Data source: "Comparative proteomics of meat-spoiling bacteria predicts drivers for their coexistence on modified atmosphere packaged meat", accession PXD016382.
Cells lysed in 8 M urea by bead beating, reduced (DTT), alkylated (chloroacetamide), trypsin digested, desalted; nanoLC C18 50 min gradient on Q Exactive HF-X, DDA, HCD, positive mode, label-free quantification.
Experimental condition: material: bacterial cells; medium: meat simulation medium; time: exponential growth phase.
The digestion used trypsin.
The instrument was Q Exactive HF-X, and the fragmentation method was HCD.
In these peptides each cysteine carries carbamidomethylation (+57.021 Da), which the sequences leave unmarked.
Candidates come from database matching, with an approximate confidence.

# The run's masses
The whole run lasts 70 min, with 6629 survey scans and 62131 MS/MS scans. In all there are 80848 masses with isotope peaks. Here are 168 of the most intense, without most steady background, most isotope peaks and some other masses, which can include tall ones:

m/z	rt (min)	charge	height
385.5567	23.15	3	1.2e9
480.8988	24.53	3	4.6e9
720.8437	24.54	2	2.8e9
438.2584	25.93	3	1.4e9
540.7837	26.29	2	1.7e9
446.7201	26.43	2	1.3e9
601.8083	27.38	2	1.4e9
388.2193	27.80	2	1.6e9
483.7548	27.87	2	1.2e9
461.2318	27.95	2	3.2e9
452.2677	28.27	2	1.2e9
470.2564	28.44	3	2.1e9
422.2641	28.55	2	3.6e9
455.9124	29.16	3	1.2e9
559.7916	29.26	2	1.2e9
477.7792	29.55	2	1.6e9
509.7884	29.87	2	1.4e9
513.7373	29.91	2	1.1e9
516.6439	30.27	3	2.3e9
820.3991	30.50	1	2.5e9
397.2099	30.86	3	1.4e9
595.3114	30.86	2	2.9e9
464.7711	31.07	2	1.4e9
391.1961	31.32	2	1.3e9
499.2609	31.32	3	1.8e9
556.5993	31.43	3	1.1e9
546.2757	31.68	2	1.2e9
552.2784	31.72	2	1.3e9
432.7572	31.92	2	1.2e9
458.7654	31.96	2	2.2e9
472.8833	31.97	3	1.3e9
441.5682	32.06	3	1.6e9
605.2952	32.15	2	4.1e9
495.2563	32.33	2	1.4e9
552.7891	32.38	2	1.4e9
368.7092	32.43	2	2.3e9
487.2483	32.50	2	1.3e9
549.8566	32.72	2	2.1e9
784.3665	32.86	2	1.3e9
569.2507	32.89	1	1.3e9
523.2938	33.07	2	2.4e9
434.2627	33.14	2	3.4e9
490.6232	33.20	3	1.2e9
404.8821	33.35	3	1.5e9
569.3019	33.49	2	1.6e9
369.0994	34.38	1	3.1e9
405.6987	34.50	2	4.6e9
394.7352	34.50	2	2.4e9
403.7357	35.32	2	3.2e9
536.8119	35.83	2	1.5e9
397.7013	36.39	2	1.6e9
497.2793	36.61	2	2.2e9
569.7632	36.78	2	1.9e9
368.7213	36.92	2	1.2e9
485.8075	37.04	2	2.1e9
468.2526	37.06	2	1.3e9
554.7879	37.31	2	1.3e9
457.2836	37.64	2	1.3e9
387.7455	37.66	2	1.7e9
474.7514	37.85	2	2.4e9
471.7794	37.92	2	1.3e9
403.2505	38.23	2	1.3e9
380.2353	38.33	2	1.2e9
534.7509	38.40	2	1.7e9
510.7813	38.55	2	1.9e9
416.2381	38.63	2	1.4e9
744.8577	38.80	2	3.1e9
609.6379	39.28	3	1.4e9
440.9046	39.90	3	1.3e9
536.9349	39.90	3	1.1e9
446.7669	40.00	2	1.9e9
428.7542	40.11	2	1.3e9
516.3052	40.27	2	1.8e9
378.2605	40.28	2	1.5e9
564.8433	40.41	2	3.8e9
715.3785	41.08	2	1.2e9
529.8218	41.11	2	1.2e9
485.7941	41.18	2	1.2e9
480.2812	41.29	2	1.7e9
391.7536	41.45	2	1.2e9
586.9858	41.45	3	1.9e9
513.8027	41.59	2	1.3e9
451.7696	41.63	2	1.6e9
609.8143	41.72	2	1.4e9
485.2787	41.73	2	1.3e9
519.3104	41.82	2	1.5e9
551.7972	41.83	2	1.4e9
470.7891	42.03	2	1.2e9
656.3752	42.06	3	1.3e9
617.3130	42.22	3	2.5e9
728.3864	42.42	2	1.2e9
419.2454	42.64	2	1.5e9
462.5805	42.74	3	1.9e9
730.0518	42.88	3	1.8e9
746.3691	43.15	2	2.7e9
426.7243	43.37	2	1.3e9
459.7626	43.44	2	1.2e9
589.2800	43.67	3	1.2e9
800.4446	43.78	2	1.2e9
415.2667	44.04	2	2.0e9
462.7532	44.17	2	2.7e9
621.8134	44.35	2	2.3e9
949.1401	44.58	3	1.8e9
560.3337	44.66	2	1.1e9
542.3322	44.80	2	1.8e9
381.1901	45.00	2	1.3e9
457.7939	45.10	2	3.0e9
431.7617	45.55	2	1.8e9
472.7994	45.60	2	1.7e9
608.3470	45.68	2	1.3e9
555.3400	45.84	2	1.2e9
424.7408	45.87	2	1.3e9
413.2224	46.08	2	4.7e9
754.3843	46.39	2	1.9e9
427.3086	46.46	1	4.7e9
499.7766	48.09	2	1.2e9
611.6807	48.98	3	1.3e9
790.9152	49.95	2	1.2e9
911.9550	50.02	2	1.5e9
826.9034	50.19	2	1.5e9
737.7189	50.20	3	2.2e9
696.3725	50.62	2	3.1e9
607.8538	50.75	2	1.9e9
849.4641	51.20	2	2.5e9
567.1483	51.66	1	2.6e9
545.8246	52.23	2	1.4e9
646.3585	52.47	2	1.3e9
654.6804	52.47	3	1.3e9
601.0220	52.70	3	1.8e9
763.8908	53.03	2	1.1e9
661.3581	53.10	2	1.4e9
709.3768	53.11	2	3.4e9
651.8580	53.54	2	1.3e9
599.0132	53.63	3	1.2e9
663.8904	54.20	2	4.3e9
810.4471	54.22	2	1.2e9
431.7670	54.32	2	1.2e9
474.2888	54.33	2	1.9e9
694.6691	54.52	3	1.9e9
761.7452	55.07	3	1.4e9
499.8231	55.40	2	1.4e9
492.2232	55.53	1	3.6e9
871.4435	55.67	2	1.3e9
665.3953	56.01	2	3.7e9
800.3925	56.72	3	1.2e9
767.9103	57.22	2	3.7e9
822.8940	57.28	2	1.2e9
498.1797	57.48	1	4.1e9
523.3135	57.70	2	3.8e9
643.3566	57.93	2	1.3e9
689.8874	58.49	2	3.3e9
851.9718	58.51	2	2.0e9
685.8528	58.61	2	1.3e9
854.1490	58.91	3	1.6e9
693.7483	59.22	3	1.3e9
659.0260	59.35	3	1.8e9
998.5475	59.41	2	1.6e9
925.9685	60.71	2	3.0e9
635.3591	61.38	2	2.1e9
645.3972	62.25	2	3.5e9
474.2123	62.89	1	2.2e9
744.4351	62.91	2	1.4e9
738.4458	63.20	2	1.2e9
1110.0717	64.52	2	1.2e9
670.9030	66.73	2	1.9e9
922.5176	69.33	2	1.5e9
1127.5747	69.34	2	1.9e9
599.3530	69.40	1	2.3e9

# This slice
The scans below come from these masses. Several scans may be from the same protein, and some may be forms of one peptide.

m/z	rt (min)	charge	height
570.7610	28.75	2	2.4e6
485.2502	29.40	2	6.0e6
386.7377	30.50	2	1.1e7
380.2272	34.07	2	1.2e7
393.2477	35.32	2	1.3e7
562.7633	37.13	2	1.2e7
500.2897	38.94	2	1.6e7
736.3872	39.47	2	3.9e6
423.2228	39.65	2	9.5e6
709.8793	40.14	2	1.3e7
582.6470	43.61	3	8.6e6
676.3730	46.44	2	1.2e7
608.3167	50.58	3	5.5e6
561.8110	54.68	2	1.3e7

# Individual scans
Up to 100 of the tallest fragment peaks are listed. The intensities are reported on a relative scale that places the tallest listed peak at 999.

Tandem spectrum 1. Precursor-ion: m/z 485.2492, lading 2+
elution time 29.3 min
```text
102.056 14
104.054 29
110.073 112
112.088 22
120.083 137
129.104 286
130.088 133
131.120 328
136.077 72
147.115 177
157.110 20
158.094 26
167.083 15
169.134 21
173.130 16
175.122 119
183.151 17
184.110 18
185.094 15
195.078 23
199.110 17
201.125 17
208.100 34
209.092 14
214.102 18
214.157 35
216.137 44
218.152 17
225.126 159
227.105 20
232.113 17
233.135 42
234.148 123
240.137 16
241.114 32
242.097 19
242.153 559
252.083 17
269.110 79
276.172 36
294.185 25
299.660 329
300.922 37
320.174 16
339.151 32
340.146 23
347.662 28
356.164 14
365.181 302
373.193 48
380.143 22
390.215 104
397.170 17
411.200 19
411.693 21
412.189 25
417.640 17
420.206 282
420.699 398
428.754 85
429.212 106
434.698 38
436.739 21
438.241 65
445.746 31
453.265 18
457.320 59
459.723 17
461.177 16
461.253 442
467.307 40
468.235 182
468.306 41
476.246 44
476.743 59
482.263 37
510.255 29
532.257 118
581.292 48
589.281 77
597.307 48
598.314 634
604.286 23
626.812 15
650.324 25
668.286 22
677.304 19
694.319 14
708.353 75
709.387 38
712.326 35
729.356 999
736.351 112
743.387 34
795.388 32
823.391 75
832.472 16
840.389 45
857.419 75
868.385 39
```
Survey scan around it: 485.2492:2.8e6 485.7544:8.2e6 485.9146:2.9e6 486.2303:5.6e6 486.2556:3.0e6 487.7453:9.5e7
Peptide candidates: {"RYPDGFSK": "90%"}
Protein: Nucleotide pyrophosphohydrolase (CKN69_07675, A0A2R8A087)
Annotation: {"112.088": "immonium R-NH3", "120.083": "immonium F", "129.104": "y1-H2O", "130.088": "y1-NH3", "136.077": "immonium Y", "147.115": "y1", "216.137": "y2-H2O", "234.148": "y2", "320.174": "b2", "438.241": "y4", "476.246": "parent-H2O^2", "532.257": "b4", "589.281": "b5", "650.324": "y6", "708.353": "a6", "736.351": "b6", "795.388": "a7", "823.391": "b7"}

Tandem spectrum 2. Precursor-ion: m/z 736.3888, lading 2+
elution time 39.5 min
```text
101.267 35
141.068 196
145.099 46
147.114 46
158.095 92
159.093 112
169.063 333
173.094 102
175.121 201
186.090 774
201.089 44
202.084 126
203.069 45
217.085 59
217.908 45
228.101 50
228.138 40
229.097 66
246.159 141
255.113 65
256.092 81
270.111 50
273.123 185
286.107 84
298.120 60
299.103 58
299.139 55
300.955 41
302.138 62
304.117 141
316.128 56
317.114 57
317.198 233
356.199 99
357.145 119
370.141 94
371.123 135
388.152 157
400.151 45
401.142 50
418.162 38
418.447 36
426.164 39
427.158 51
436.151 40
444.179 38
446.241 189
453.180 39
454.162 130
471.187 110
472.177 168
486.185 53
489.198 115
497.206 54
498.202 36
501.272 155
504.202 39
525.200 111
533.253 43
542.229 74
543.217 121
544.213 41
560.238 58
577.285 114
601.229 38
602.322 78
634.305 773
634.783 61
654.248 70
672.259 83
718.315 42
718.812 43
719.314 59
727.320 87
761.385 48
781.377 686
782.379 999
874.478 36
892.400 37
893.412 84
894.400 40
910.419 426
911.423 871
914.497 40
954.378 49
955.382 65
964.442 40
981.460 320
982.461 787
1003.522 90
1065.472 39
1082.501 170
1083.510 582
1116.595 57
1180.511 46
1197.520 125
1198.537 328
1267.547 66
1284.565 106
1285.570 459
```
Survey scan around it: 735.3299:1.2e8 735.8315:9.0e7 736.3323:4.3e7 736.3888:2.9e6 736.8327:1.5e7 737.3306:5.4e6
Peptide candidates: {"NNSLENVVTPEQK": "90%"}
Protein: DUF1002 domain-containing protein (RAK27_13535, A0AAW9JYH9)
Annotation: {"147.114": "y1", "229.097": "b2", "298.120": "b3-H2O", "299.103": "b3-NH3", "316.128": "b3", "501.272": "y4", "602.322": "y5", "914.497": "y8"}
Probable second peptide in the scan: ANSDTAEFGMEAAR (2+, m/z 735.33): y1 175.121, b2 186.090, y2 246.159, b3 273.123, y3 317.198, b4 388.152, y4 446.241, b5 489.198, b6 560.238, y5 577.285, y6 634.305, y7 781.377, y8 910.419, y9 981.460, y10 1082.501, y12 1284.565

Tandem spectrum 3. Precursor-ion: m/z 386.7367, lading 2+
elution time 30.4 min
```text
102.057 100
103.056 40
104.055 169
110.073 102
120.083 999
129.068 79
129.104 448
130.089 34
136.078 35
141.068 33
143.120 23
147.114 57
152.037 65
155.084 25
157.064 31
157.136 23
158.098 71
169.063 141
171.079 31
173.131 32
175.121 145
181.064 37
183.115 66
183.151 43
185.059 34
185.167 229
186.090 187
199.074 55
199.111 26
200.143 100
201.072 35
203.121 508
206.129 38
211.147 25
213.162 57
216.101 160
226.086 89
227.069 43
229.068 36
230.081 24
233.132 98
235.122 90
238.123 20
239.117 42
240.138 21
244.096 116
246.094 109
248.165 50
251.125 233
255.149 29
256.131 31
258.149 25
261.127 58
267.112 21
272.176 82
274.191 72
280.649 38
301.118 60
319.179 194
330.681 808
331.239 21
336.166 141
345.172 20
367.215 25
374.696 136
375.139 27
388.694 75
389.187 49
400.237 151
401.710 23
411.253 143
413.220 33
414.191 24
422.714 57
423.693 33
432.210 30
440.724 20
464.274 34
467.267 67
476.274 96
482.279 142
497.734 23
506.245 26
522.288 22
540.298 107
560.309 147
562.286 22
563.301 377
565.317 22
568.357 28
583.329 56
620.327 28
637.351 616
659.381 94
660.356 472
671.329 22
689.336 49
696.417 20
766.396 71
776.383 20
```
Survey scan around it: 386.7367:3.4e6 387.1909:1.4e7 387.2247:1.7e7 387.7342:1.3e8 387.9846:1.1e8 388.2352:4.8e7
Peptide candidates: {"IVNDALK": "40%"}
Protein: DUF1002 domain-containing protein (RAK27_13535, A0AAW9JYH9), if the peptide is right
Annotation: {"129.104": "y1-H2O", "130.089": "y1-NH3", "147.114": "y1", "185.167": "a2", "213.162": "b2", "331.239": "y3", "560.309": "y5", "659.381": "y6"}
Probable second peptide in the scan: FMNEPEHVR (3+, m/z 386.86): y1 175.121, y2 274.191, y3 411.253, y4 540.298, y5 637.351, y6 766.396

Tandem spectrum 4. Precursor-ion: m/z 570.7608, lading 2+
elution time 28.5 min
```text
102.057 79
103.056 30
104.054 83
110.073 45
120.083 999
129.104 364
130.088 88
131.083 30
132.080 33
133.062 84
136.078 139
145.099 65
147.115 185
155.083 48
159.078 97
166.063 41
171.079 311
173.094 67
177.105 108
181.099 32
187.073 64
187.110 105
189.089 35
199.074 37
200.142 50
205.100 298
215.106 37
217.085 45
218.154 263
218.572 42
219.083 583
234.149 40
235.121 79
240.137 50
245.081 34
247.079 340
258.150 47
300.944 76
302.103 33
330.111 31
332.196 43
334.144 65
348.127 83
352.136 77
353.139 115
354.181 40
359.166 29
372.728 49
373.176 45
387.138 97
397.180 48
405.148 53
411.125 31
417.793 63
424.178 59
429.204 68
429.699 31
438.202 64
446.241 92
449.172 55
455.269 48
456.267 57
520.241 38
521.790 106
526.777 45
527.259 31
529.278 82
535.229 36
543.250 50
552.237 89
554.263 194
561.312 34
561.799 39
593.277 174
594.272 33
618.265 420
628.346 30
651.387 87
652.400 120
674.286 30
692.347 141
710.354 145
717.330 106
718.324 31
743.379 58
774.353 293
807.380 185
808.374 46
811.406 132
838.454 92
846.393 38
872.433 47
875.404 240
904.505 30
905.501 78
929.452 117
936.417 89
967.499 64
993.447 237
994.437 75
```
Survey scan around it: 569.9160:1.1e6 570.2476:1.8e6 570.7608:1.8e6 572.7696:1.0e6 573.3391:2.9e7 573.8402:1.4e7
Peptide candidates: {"FGEDVM[+15.9949]NNAK": "99%"}
Protein: DUF1002 domain-containing protein (RAK27_13535, A0AAW9JYH9)
Annotation: {"102.057": "immonium E", "104.054": "immonium M", "120.083": "immonium F", "129.104": "y1-H2O", "130.088": "y1-NH3", "147.115": "y1", "177.105": "a2", "200.142": "y2-H2O", "205.100": "b2", "218.154": "y2", "302.103": "GED internal", "332.196": "y3", "334.144": "b3", "446.241": "y4", "449.172": "b4", "529.278": "y5-CH4SO", "593.277": "y5", "628.346": "y6-CH4SO", "692.347": "y6", "743.379": "y7-CH4SO", "807.380": "y7", "936.417": "y8", "993.447": "y9"}

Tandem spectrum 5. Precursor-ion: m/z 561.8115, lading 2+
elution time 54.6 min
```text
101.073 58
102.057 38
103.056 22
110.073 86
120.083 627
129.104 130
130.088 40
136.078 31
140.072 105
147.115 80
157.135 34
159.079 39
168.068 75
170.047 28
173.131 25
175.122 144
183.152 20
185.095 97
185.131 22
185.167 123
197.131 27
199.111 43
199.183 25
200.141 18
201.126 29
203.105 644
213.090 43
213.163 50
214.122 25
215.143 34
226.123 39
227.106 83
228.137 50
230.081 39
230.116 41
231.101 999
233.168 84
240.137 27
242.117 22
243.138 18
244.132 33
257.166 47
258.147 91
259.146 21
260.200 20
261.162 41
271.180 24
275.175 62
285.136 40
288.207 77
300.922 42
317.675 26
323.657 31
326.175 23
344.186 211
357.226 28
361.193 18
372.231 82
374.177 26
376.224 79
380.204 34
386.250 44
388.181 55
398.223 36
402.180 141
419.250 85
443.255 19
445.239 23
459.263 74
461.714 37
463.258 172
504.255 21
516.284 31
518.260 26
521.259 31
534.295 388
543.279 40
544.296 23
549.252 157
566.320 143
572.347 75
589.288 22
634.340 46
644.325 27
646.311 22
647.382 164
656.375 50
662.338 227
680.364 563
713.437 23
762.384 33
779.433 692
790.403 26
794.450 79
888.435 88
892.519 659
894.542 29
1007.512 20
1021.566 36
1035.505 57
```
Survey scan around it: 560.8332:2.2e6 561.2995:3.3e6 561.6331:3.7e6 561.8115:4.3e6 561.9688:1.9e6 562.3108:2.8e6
Peptide candidates: {"TEIVNFMIR": "99%"}
Protein: DUF1002 domain-containing protein (RAK27_13535, A0AAW9JYH9)
Annotation: {"102.057": "immonium E", "120.083": "immonium F", "175.122": "y1", "185.167": "IV-CO internal", "203.105": "a2", "213.090": "b2-H2O", "213.163": "IV internal", "214.122": "VN internal", "215.143": "EI-CO internal", "231.101": "b2", "243.138": "EI internal", "271.180": "y2-NH3", "288.207": "y2", "326.175": "b3-H2O", "344.186": "b3", "361.193": "VNF internal", "419.250": "y3", "443.255": "b4", "566.320": "y4", "680.364": "y5", "779.433": "y6", "892.519": "y7", "1021.566": "y8"}

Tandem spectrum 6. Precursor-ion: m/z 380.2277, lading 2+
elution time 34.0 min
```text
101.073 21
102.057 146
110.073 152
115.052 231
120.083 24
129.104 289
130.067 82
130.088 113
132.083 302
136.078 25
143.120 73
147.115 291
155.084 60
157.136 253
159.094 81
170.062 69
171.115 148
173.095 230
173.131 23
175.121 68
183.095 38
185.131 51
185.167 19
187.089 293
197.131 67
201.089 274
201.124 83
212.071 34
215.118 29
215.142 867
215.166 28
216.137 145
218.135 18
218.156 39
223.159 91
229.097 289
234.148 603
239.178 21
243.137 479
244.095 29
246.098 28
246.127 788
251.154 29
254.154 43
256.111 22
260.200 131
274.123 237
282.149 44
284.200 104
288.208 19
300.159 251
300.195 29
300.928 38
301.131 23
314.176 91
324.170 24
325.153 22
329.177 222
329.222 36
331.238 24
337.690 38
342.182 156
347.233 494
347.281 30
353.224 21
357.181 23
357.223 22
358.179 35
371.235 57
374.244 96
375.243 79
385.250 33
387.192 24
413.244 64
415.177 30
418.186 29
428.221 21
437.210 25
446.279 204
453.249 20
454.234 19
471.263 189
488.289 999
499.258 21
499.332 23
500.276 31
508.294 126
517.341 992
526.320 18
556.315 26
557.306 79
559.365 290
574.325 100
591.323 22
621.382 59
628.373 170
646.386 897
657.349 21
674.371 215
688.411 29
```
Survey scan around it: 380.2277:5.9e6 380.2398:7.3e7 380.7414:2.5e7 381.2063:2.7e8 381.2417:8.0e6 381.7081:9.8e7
Peptide candidates: {"AELASIR": "90%"}
Protein: DUF1002 domain-containing protein (RAK27_13535, A0AAW9JYH9)
Annotation: {"102.057": "immonium E", "173.095": "a2", "175.121": "y1", "201.089": "b2", "288.208": "y2", "314.176": "b3", "375.243": "y3", "446.279": "y4", "454.234": "b5-H2O", "559.365": "y5", "688.411": "y6"}

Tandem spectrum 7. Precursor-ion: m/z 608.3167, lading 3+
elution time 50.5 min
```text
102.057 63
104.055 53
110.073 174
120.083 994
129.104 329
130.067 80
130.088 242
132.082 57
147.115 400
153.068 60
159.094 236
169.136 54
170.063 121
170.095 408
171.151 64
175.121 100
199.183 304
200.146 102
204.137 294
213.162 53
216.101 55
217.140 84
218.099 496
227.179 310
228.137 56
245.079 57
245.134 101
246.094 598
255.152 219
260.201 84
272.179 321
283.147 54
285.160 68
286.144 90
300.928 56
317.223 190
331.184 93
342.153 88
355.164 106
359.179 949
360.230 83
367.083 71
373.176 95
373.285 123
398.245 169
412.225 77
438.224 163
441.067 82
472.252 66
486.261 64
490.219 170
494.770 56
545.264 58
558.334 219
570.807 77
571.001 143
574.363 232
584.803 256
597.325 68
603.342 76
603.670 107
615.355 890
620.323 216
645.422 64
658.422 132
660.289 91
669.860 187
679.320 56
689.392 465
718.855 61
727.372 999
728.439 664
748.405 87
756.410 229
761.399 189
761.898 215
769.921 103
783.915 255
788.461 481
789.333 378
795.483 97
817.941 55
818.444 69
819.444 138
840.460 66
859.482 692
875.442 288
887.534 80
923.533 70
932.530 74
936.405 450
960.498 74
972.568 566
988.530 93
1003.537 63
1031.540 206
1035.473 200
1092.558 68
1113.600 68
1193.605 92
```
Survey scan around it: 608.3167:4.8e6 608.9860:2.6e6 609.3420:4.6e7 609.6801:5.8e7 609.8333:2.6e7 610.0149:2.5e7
Peptide candidates: {"KDDSVDEFVVDGTVIGK": "99%"}
Protein: DUF1002 domain-containing protein (RAK27_13535, A0AAW9JYH9)
Annotation: {"102.057": "immonium E", "120.083": "immonium F", "129.104": "y1-H2O", "130.088": "y1-NH3", "147.115": "y1", "204.137": "y2", "317.223": "y3", "373.176": "VDGT internal", "545.264": "b5", "574.363": "y6", "660.289": "b6", "689.392": "y7", "788.461": "y8", "789.333": "b7", "887.534": "y9", "936.405": "b8", "1035.473": "b9"}

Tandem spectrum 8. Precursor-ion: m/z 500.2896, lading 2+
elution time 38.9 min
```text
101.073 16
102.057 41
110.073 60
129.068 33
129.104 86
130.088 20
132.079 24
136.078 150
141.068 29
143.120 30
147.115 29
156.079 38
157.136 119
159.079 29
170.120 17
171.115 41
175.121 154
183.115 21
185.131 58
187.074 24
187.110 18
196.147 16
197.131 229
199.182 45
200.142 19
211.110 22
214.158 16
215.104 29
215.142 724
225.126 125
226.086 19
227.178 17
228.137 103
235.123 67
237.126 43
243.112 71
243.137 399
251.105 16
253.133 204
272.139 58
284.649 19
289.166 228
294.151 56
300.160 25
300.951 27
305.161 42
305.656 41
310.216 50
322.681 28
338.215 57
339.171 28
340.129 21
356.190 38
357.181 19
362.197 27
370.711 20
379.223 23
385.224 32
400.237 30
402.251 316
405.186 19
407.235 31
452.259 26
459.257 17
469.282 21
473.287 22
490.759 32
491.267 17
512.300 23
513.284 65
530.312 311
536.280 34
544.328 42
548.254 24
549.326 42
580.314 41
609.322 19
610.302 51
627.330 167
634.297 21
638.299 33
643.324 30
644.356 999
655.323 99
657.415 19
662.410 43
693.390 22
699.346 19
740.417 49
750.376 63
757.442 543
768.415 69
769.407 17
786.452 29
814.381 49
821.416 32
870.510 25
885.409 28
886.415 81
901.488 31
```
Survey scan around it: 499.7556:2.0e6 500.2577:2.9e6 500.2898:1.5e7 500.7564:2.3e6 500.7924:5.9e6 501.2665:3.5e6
Peptide candidates: {"ELINQLNR": "99%"}
Protein: DUF1002 domain-containing protein (RAK27_13535, A0AAW9JYH9)
Annotation: {"101.073": "immonium Q", "102.057": "a1", "175.121": "y1", "199.182": "LI-CO internal", "200.142": "IN-CO internal", "215.142": "a2", "225.126": "b2-H2O", "227.178": "LI internal", "228.137": "IN internal", "243.112": "NQ internal", "243.137": "b2", "272.139": "y2-NH3", "289.166": "y2", "322.681": "y5^2", "338.215": "b3-H2O", "370.711": "y6-NH3^2", "379.223": "y6^2", "385.224": "y3-NH3", "402.251": "y3", "452.259": "b4-H2O", "469.282": "LINQ internal", "512.300": "y4-H2O", "513.284": "y4-NH3", "530.312": "y4", "580.314": "b5-H2O", "627.330": "y5-NH3", "644.356": "y5", "740.417": "y6-NH3", "757.442": "y6"}

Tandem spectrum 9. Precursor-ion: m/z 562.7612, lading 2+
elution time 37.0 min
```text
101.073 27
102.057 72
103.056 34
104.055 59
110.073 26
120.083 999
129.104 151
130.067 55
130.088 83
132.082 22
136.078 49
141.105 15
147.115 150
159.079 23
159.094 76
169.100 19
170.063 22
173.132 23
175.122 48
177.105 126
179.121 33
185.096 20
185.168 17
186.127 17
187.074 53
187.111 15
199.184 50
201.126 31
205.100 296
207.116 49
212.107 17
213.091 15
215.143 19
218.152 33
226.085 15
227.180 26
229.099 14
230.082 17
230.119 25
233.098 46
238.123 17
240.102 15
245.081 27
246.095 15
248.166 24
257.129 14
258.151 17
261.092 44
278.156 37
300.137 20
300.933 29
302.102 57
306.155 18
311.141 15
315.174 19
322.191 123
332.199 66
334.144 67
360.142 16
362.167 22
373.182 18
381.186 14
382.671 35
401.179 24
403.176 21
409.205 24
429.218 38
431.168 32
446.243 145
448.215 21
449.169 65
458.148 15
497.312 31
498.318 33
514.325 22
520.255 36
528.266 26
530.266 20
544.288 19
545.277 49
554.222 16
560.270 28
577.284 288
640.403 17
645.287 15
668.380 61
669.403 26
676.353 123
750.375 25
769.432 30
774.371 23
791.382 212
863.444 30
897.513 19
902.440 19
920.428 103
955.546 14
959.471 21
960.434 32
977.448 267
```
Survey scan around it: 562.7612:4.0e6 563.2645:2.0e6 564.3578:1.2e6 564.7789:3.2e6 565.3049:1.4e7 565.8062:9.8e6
Relative to scan 4, this peptide measures about 16.00 Da lighter. Shared peaks include that scan's b2, b3, b4, y1, y2, y3 and y4. Moved by the same mass: that scan's y5 to 577.284, y6 to 676.353, y7 to 791.382, y8 to 920.428, y9 to 977.448.
Peptide candidates: {"FGEDVMNNAK": "99%"}
Protein: DUF1002 domain-containing protein (RAK27_13535, A0AAW9JYH9)
Annotation: {"102.057": "immonium E", "104.055": "immonium M", "120.083": "immonium F", "129.104": "y1-H2O", "130.088": "y1-NH3", "147.115": "y1", "159.079": "GE-CO internal", "177.105": "a2", "187.074": "GE internal", "201.126": "y2-NH3", "205.100": "b2", "218.152": "y2", "245.081": "ED internal", "246.095": "MN internal", "300.137": "NNA internal", "302.102": "GED internal", "315.174": "y3-NH3", "332.199": "y3", "334.144": "b3", "429.218": "y4-NH3", "446.243": "y4", "449.169": "b4", "577.284": "y5", "676.353": "y6", "791.382": "y7", "920.428": "y8", "977.448": "y9"}

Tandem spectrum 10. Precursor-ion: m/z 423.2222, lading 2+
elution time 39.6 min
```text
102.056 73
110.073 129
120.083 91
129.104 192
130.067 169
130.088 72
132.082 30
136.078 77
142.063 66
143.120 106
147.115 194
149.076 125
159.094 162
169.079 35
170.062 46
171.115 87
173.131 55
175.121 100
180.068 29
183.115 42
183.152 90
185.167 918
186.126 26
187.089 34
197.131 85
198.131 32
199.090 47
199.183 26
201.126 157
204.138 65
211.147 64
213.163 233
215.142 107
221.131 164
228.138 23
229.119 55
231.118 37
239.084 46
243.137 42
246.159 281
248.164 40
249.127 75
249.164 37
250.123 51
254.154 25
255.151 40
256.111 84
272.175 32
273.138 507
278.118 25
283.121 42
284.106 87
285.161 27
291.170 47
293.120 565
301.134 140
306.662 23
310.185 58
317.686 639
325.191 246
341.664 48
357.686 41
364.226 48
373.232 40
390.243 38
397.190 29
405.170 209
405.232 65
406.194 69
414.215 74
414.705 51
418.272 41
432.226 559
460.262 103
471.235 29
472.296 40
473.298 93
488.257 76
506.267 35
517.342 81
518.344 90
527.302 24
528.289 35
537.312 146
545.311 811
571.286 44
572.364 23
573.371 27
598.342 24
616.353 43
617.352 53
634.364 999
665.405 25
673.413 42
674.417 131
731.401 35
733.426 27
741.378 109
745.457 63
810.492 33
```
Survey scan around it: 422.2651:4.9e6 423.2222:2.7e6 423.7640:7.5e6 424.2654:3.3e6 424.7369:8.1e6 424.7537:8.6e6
Peptide candidates: {"NWLGEAR": "99%"}
Protein: DUF1002 domain-containing protein (RAK27_13535, A0AAW9JYH9)
Annotation: {"102.056": "immonium E", "159.094": "immonium W", "175.121": "y1", "246.159": "y2", "273.138": "a2", "283.121": "b2-H2O", "284.106": "b2-NH3", "301.134": "b2", "357.686": "y6-NH3^2", "397.190": "b3-NH3", "414.215": "b3", "414.705": "parent-NH3^2", "432.226": "y4", "527.302": "y5-H2O", "528.289": "y5-NH3", "545.311": "y5"}

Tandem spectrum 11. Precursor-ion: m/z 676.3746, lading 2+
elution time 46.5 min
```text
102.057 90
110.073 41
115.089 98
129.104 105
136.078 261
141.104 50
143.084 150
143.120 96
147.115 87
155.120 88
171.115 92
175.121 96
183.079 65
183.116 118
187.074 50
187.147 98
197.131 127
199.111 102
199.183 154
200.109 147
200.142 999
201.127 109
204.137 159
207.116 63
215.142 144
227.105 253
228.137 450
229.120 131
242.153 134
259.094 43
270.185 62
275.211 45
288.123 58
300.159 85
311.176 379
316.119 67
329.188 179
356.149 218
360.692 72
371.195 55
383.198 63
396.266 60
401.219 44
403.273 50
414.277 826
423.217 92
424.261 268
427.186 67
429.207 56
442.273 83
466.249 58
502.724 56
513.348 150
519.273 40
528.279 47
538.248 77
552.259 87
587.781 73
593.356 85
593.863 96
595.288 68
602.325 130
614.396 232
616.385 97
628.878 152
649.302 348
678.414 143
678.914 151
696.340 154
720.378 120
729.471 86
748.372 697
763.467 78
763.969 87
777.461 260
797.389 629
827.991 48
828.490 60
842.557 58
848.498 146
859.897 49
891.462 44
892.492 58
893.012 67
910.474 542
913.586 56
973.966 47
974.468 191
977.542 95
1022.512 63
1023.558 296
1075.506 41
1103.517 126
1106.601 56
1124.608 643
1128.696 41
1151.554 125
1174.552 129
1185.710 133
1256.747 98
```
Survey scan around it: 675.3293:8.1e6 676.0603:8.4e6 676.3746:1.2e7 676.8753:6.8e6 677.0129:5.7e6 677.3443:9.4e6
Peptide candidates: {"NITLITTEQYR": "99%"}
Protein: DUF1002 domain-containing protein (RAK27_13535, A0AAW9JYH9)
Annotation: {"102.057": "immonium E", "136.078": "immonium Y", "175.121": "y1", "200.142": "a2", "228.137": "b2", "311.176": "b3-H2O", "329.188": "b3", "414.277": "a4", "424.261": "b4-H2O", "442.273": "b4", "466.249": "y3", "595.288": "y4", "696.340": "y5", "797.389": "y6", "910.474": "y7", "1023.558": "y8", "1106.601": "y9-H2O", "1124.608": "y9"}

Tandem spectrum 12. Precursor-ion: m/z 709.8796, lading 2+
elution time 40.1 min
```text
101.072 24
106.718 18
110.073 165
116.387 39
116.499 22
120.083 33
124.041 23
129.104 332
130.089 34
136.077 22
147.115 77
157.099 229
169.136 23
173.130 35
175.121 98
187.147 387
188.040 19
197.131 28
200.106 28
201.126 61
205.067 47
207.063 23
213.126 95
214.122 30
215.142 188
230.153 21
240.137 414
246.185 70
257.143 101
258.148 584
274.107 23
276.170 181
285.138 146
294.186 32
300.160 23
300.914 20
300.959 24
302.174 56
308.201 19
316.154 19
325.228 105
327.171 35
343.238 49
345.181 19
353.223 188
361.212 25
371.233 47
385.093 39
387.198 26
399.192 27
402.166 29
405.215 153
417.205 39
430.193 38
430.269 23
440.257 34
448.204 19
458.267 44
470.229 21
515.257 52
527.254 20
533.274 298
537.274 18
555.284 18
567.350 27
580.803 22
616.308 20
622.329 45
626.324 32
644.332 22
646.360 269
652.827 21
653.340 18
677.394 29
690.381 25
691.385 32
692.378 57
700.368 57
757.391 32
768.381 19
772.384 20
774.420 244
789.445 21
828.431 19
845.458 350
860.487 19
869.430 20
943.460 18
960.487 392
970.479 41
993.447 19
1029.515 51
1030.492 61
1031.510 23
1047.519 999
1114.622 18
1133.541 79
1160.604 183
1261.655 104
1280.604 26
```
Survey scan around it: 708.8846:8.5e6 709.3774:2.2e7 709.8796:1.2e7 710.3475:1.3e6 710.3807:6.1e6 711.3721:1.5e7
Peptide candidates: {"GVTLSDAQIQETR as its M+1 isotope": "99%"}
Protein: DUF1002 domain-containing protein (RAK27_13535, A0AAW9JYH9)
Annotation: {"101.072": "immonium Q", "129.104": "a2", "157.099": "b2", "173.130": "VT-CO internal", "175.121": "y1", "187.147": "TL-CO internal", "197.131": "TL-H2O internal", "200.106": "AQ internal", "201.126": "VT internal", "215.142": "TL internal", "230.153": "a3", "240.137": "b3-H2O", "258.148": "b3", "274.107": "SDA internal", "276.170": "y2", "302.174": "TLS internal", "316.154": "LSD internal", "343.238": "a4", "353.223": "b4-H2O", "371.233": "b4", "402.166": "SDAQ internal", "405.215": "y3", "417.205": "TLSD internal", "430.269": "a5", "440.257": "b5-H2O", "458.267": "b5", "533.274": "y4", "555.284": "b6-H2O", "580.803": "y10^2", "622.329": "y11-H2O^2", "626.324": "b7-H2O", "644.332": "b7", "646.360": "y5", "700.368": "parent-H2O^2", "757.391": "y6-NH3", "774.420": "y6", "828.431": "y7-NH3", "845.458": "y7", "943.460": "y8-NH3", "960.487": "y8", "1029.515": "y9-H2O", "1030.492": "y9-NH3", "1047.519": "y9", "1160.604": "y10", "1261.655": "y11"}

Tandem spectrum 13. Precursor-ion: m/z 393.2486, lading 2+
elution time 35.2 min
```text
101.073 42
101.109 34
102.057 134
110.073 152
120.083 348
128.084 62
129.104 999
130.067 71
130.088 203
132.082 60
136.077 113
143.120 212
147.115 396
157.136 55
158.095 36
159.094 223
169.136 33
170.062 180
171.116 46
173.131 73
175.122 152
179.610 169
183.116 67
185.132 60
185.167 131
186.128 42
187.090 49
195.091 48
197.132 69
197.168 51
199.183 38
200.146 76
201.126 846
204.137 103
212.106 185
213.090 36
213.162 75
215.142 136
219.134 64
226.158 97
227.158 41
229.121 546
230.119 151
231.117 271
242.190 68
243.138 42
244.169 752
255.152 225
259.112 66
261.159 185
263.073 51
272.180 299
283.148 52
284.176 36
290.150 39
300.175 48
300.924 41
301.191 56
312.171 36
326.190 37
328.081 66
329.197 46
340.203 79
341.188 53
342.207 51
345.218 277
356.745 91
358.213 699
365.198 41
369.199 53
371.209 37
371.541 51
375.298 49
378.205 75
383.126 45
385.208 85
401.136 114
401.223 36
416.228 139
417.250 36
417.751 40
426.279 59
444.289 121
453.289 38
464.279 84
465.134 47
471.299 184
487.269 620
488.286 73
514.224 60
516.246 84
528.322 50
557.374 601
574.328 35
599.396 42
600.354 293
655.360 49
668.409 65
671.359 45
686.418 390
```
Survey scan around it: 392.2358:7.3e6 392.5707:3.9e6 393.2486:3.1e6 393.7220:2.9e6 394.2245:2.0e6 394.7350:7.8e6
Peptide candidates: {"VEIVTPK": "99%"}
Protein: DUF1002 domain-containing protein (RAK27_13535, A0AAW9JYH9)
Annotation: {"101.109": "immonium K", "102.057": "immonium E", "129.104": "y1-H2O", "130.088": "y1-NH3", "147.115": "y1", "201.126": "a2", "226.158": "y2-H2O", "229.121": "b2", "244.169": "y2", "342.207": "b3", "345.218": "y3", "426.279": "y4-H2O", "444.289": "y4", "557.374": "y5", "668.409": "y6-H2O", "686.418": "y6"}
Probable second peptide in the scan: M[+15.9949]DSDLKLPGGK (3+, m/z 392.88): y2 204.137, y3 261.159, b2 263.073, y4 358.213, b4 465.134, y5 471.299, y6 599.396

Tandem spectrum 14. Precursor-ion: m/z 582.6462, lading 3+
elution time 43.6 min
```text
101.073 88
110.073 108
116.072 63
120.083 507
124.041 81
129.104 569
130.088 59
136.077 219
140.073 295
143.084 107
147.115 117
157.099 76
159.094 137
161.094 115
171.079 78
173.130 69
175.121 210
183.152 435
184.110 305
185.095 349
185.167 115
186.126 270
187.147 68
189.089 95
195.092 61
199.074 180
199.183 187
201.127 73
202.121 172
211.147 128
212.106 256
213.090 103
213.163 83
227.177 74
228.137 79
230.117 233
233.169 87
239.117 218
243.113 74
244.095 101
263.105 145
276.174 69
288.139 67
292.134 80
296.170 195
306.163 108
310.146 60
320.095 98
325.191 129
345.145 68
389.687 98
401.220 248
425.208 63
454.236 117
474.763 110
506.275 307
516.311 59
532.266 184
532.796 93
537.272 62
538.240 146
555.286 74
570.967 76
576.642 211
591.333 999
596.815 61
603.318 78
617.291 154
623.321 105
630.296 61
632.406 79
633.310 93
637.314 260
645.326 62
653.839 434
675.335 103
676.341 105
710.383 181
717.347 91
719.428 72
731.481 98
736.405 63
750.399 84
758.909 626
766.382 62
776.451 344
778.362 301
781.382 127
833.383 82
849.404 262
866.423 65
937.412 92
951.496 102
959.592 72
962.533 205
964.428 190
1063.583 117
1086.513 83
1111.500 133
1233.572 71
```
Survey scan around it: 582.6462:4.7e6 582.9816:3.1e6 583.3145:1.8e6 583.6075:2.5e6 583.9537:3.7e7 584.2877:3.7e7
Peptide candidates: {"QTPINETWGKPAFTR": "99%"}
Protein: DUF1002 domain-containing protein (RAK27_13535, A0AAW9JYH9)
Annotation: {"101.073": "a1", "120.083": "immonium F", "159.094": "immonium W", "175.121": "y1", "202.121": "a2", "212.106": "b2-H2O", "213.090": "b2-NH3", "230.117": "b2", "296.170": "y5^2", "310.146": "b3-NH3", "325.191": "PIN internal", "345.145": "NET internal", "454.236": "PINE internal", "506.275": "y13^3", "537.272": "b5-NH3", "555.286": "PINET internal", "576.642": "parent-H2O^3", "591.333": "y5", "596.815": "y10^2", "645.326": "y11-NH3^2", "653.839": "y11^2", "710.383": "y12^2", "719.428": "y6", "750.399": "y13-NH3^2", "758.909": "y13^2", "766.382": "b7-H2O", "776.451": "y7", "962.533": "y8", "1063.583": "y9"}

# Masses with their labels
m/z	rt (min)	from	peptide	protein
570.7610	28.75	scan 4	FGEDVM[+15.9949]NNAK	DUF1002 domain-containing protein (A0AAW9JYH9)
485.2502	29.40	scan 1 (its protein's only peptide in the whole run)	RYPDGFSK	Nucleotide pyrophosphohydrolase (A0A2R8A087) (rests on one peptide)
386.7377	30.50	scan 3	IVNDALK (only a guess)	DUF1002 domain-containing protein (A0AAW9JYH9), if the peptide is right
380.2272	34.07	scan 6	AELASIR	DUF1002 domain-containing protein (A0AAW9JYH9)
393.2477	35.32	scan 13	VEIVTPK	DUF1002 domain-containing protein (A0AAW9JYH9)
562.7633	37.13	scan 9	FGEDVMNNAK	DUF1002 domain-containing protein (A0AAW9JYH9)
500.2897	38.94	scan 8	ELINQLNR	DUF1002 domain-containing protein (A0AAW9JYH9)
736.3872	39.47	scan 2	NNSLENVVTPEQK	DUF1002 domain-containing protein (A0AAW9JYH9)
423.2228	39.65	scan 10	NWLGEAR	DUF1002 domain-containing protein (A0AAW9JYH9)
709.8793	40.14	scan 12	GVTLSDAQIQETR as its M+1 isotope	DUF1002 domain-containing protein (A0AAW9JYH9)
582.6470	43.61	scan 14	QTPINETWGKPAFTR	DUF1002 domain-containing protein (A0AAW9JYH9)
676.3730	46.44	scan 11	NITLITTEQYR	DUF1002 domain-containing protein (A0AAW9JYH9)
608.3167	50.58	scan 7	KDDSVDEFVVDGTVIGK	DUF1002 domain-containing protein (A0AAW9JYH9)
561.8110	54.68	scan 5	TEIVNFMIR	DUF1002 domain-containing protein (A0AAW9JYH9)

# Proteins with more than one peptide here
- Scans 2, 4, 5, 6, 7, 8, 9, 10, 11, 12, 13 and 14: 11 peptides of DUF1002 domain-containing protein (RAK27_13535, A0AAW9JYH9). These scans cover residues 29-56, 63-79, 108-125, 208-214, 236-257 and 268-292 of its 323 residues. Scan 3 may belong here too.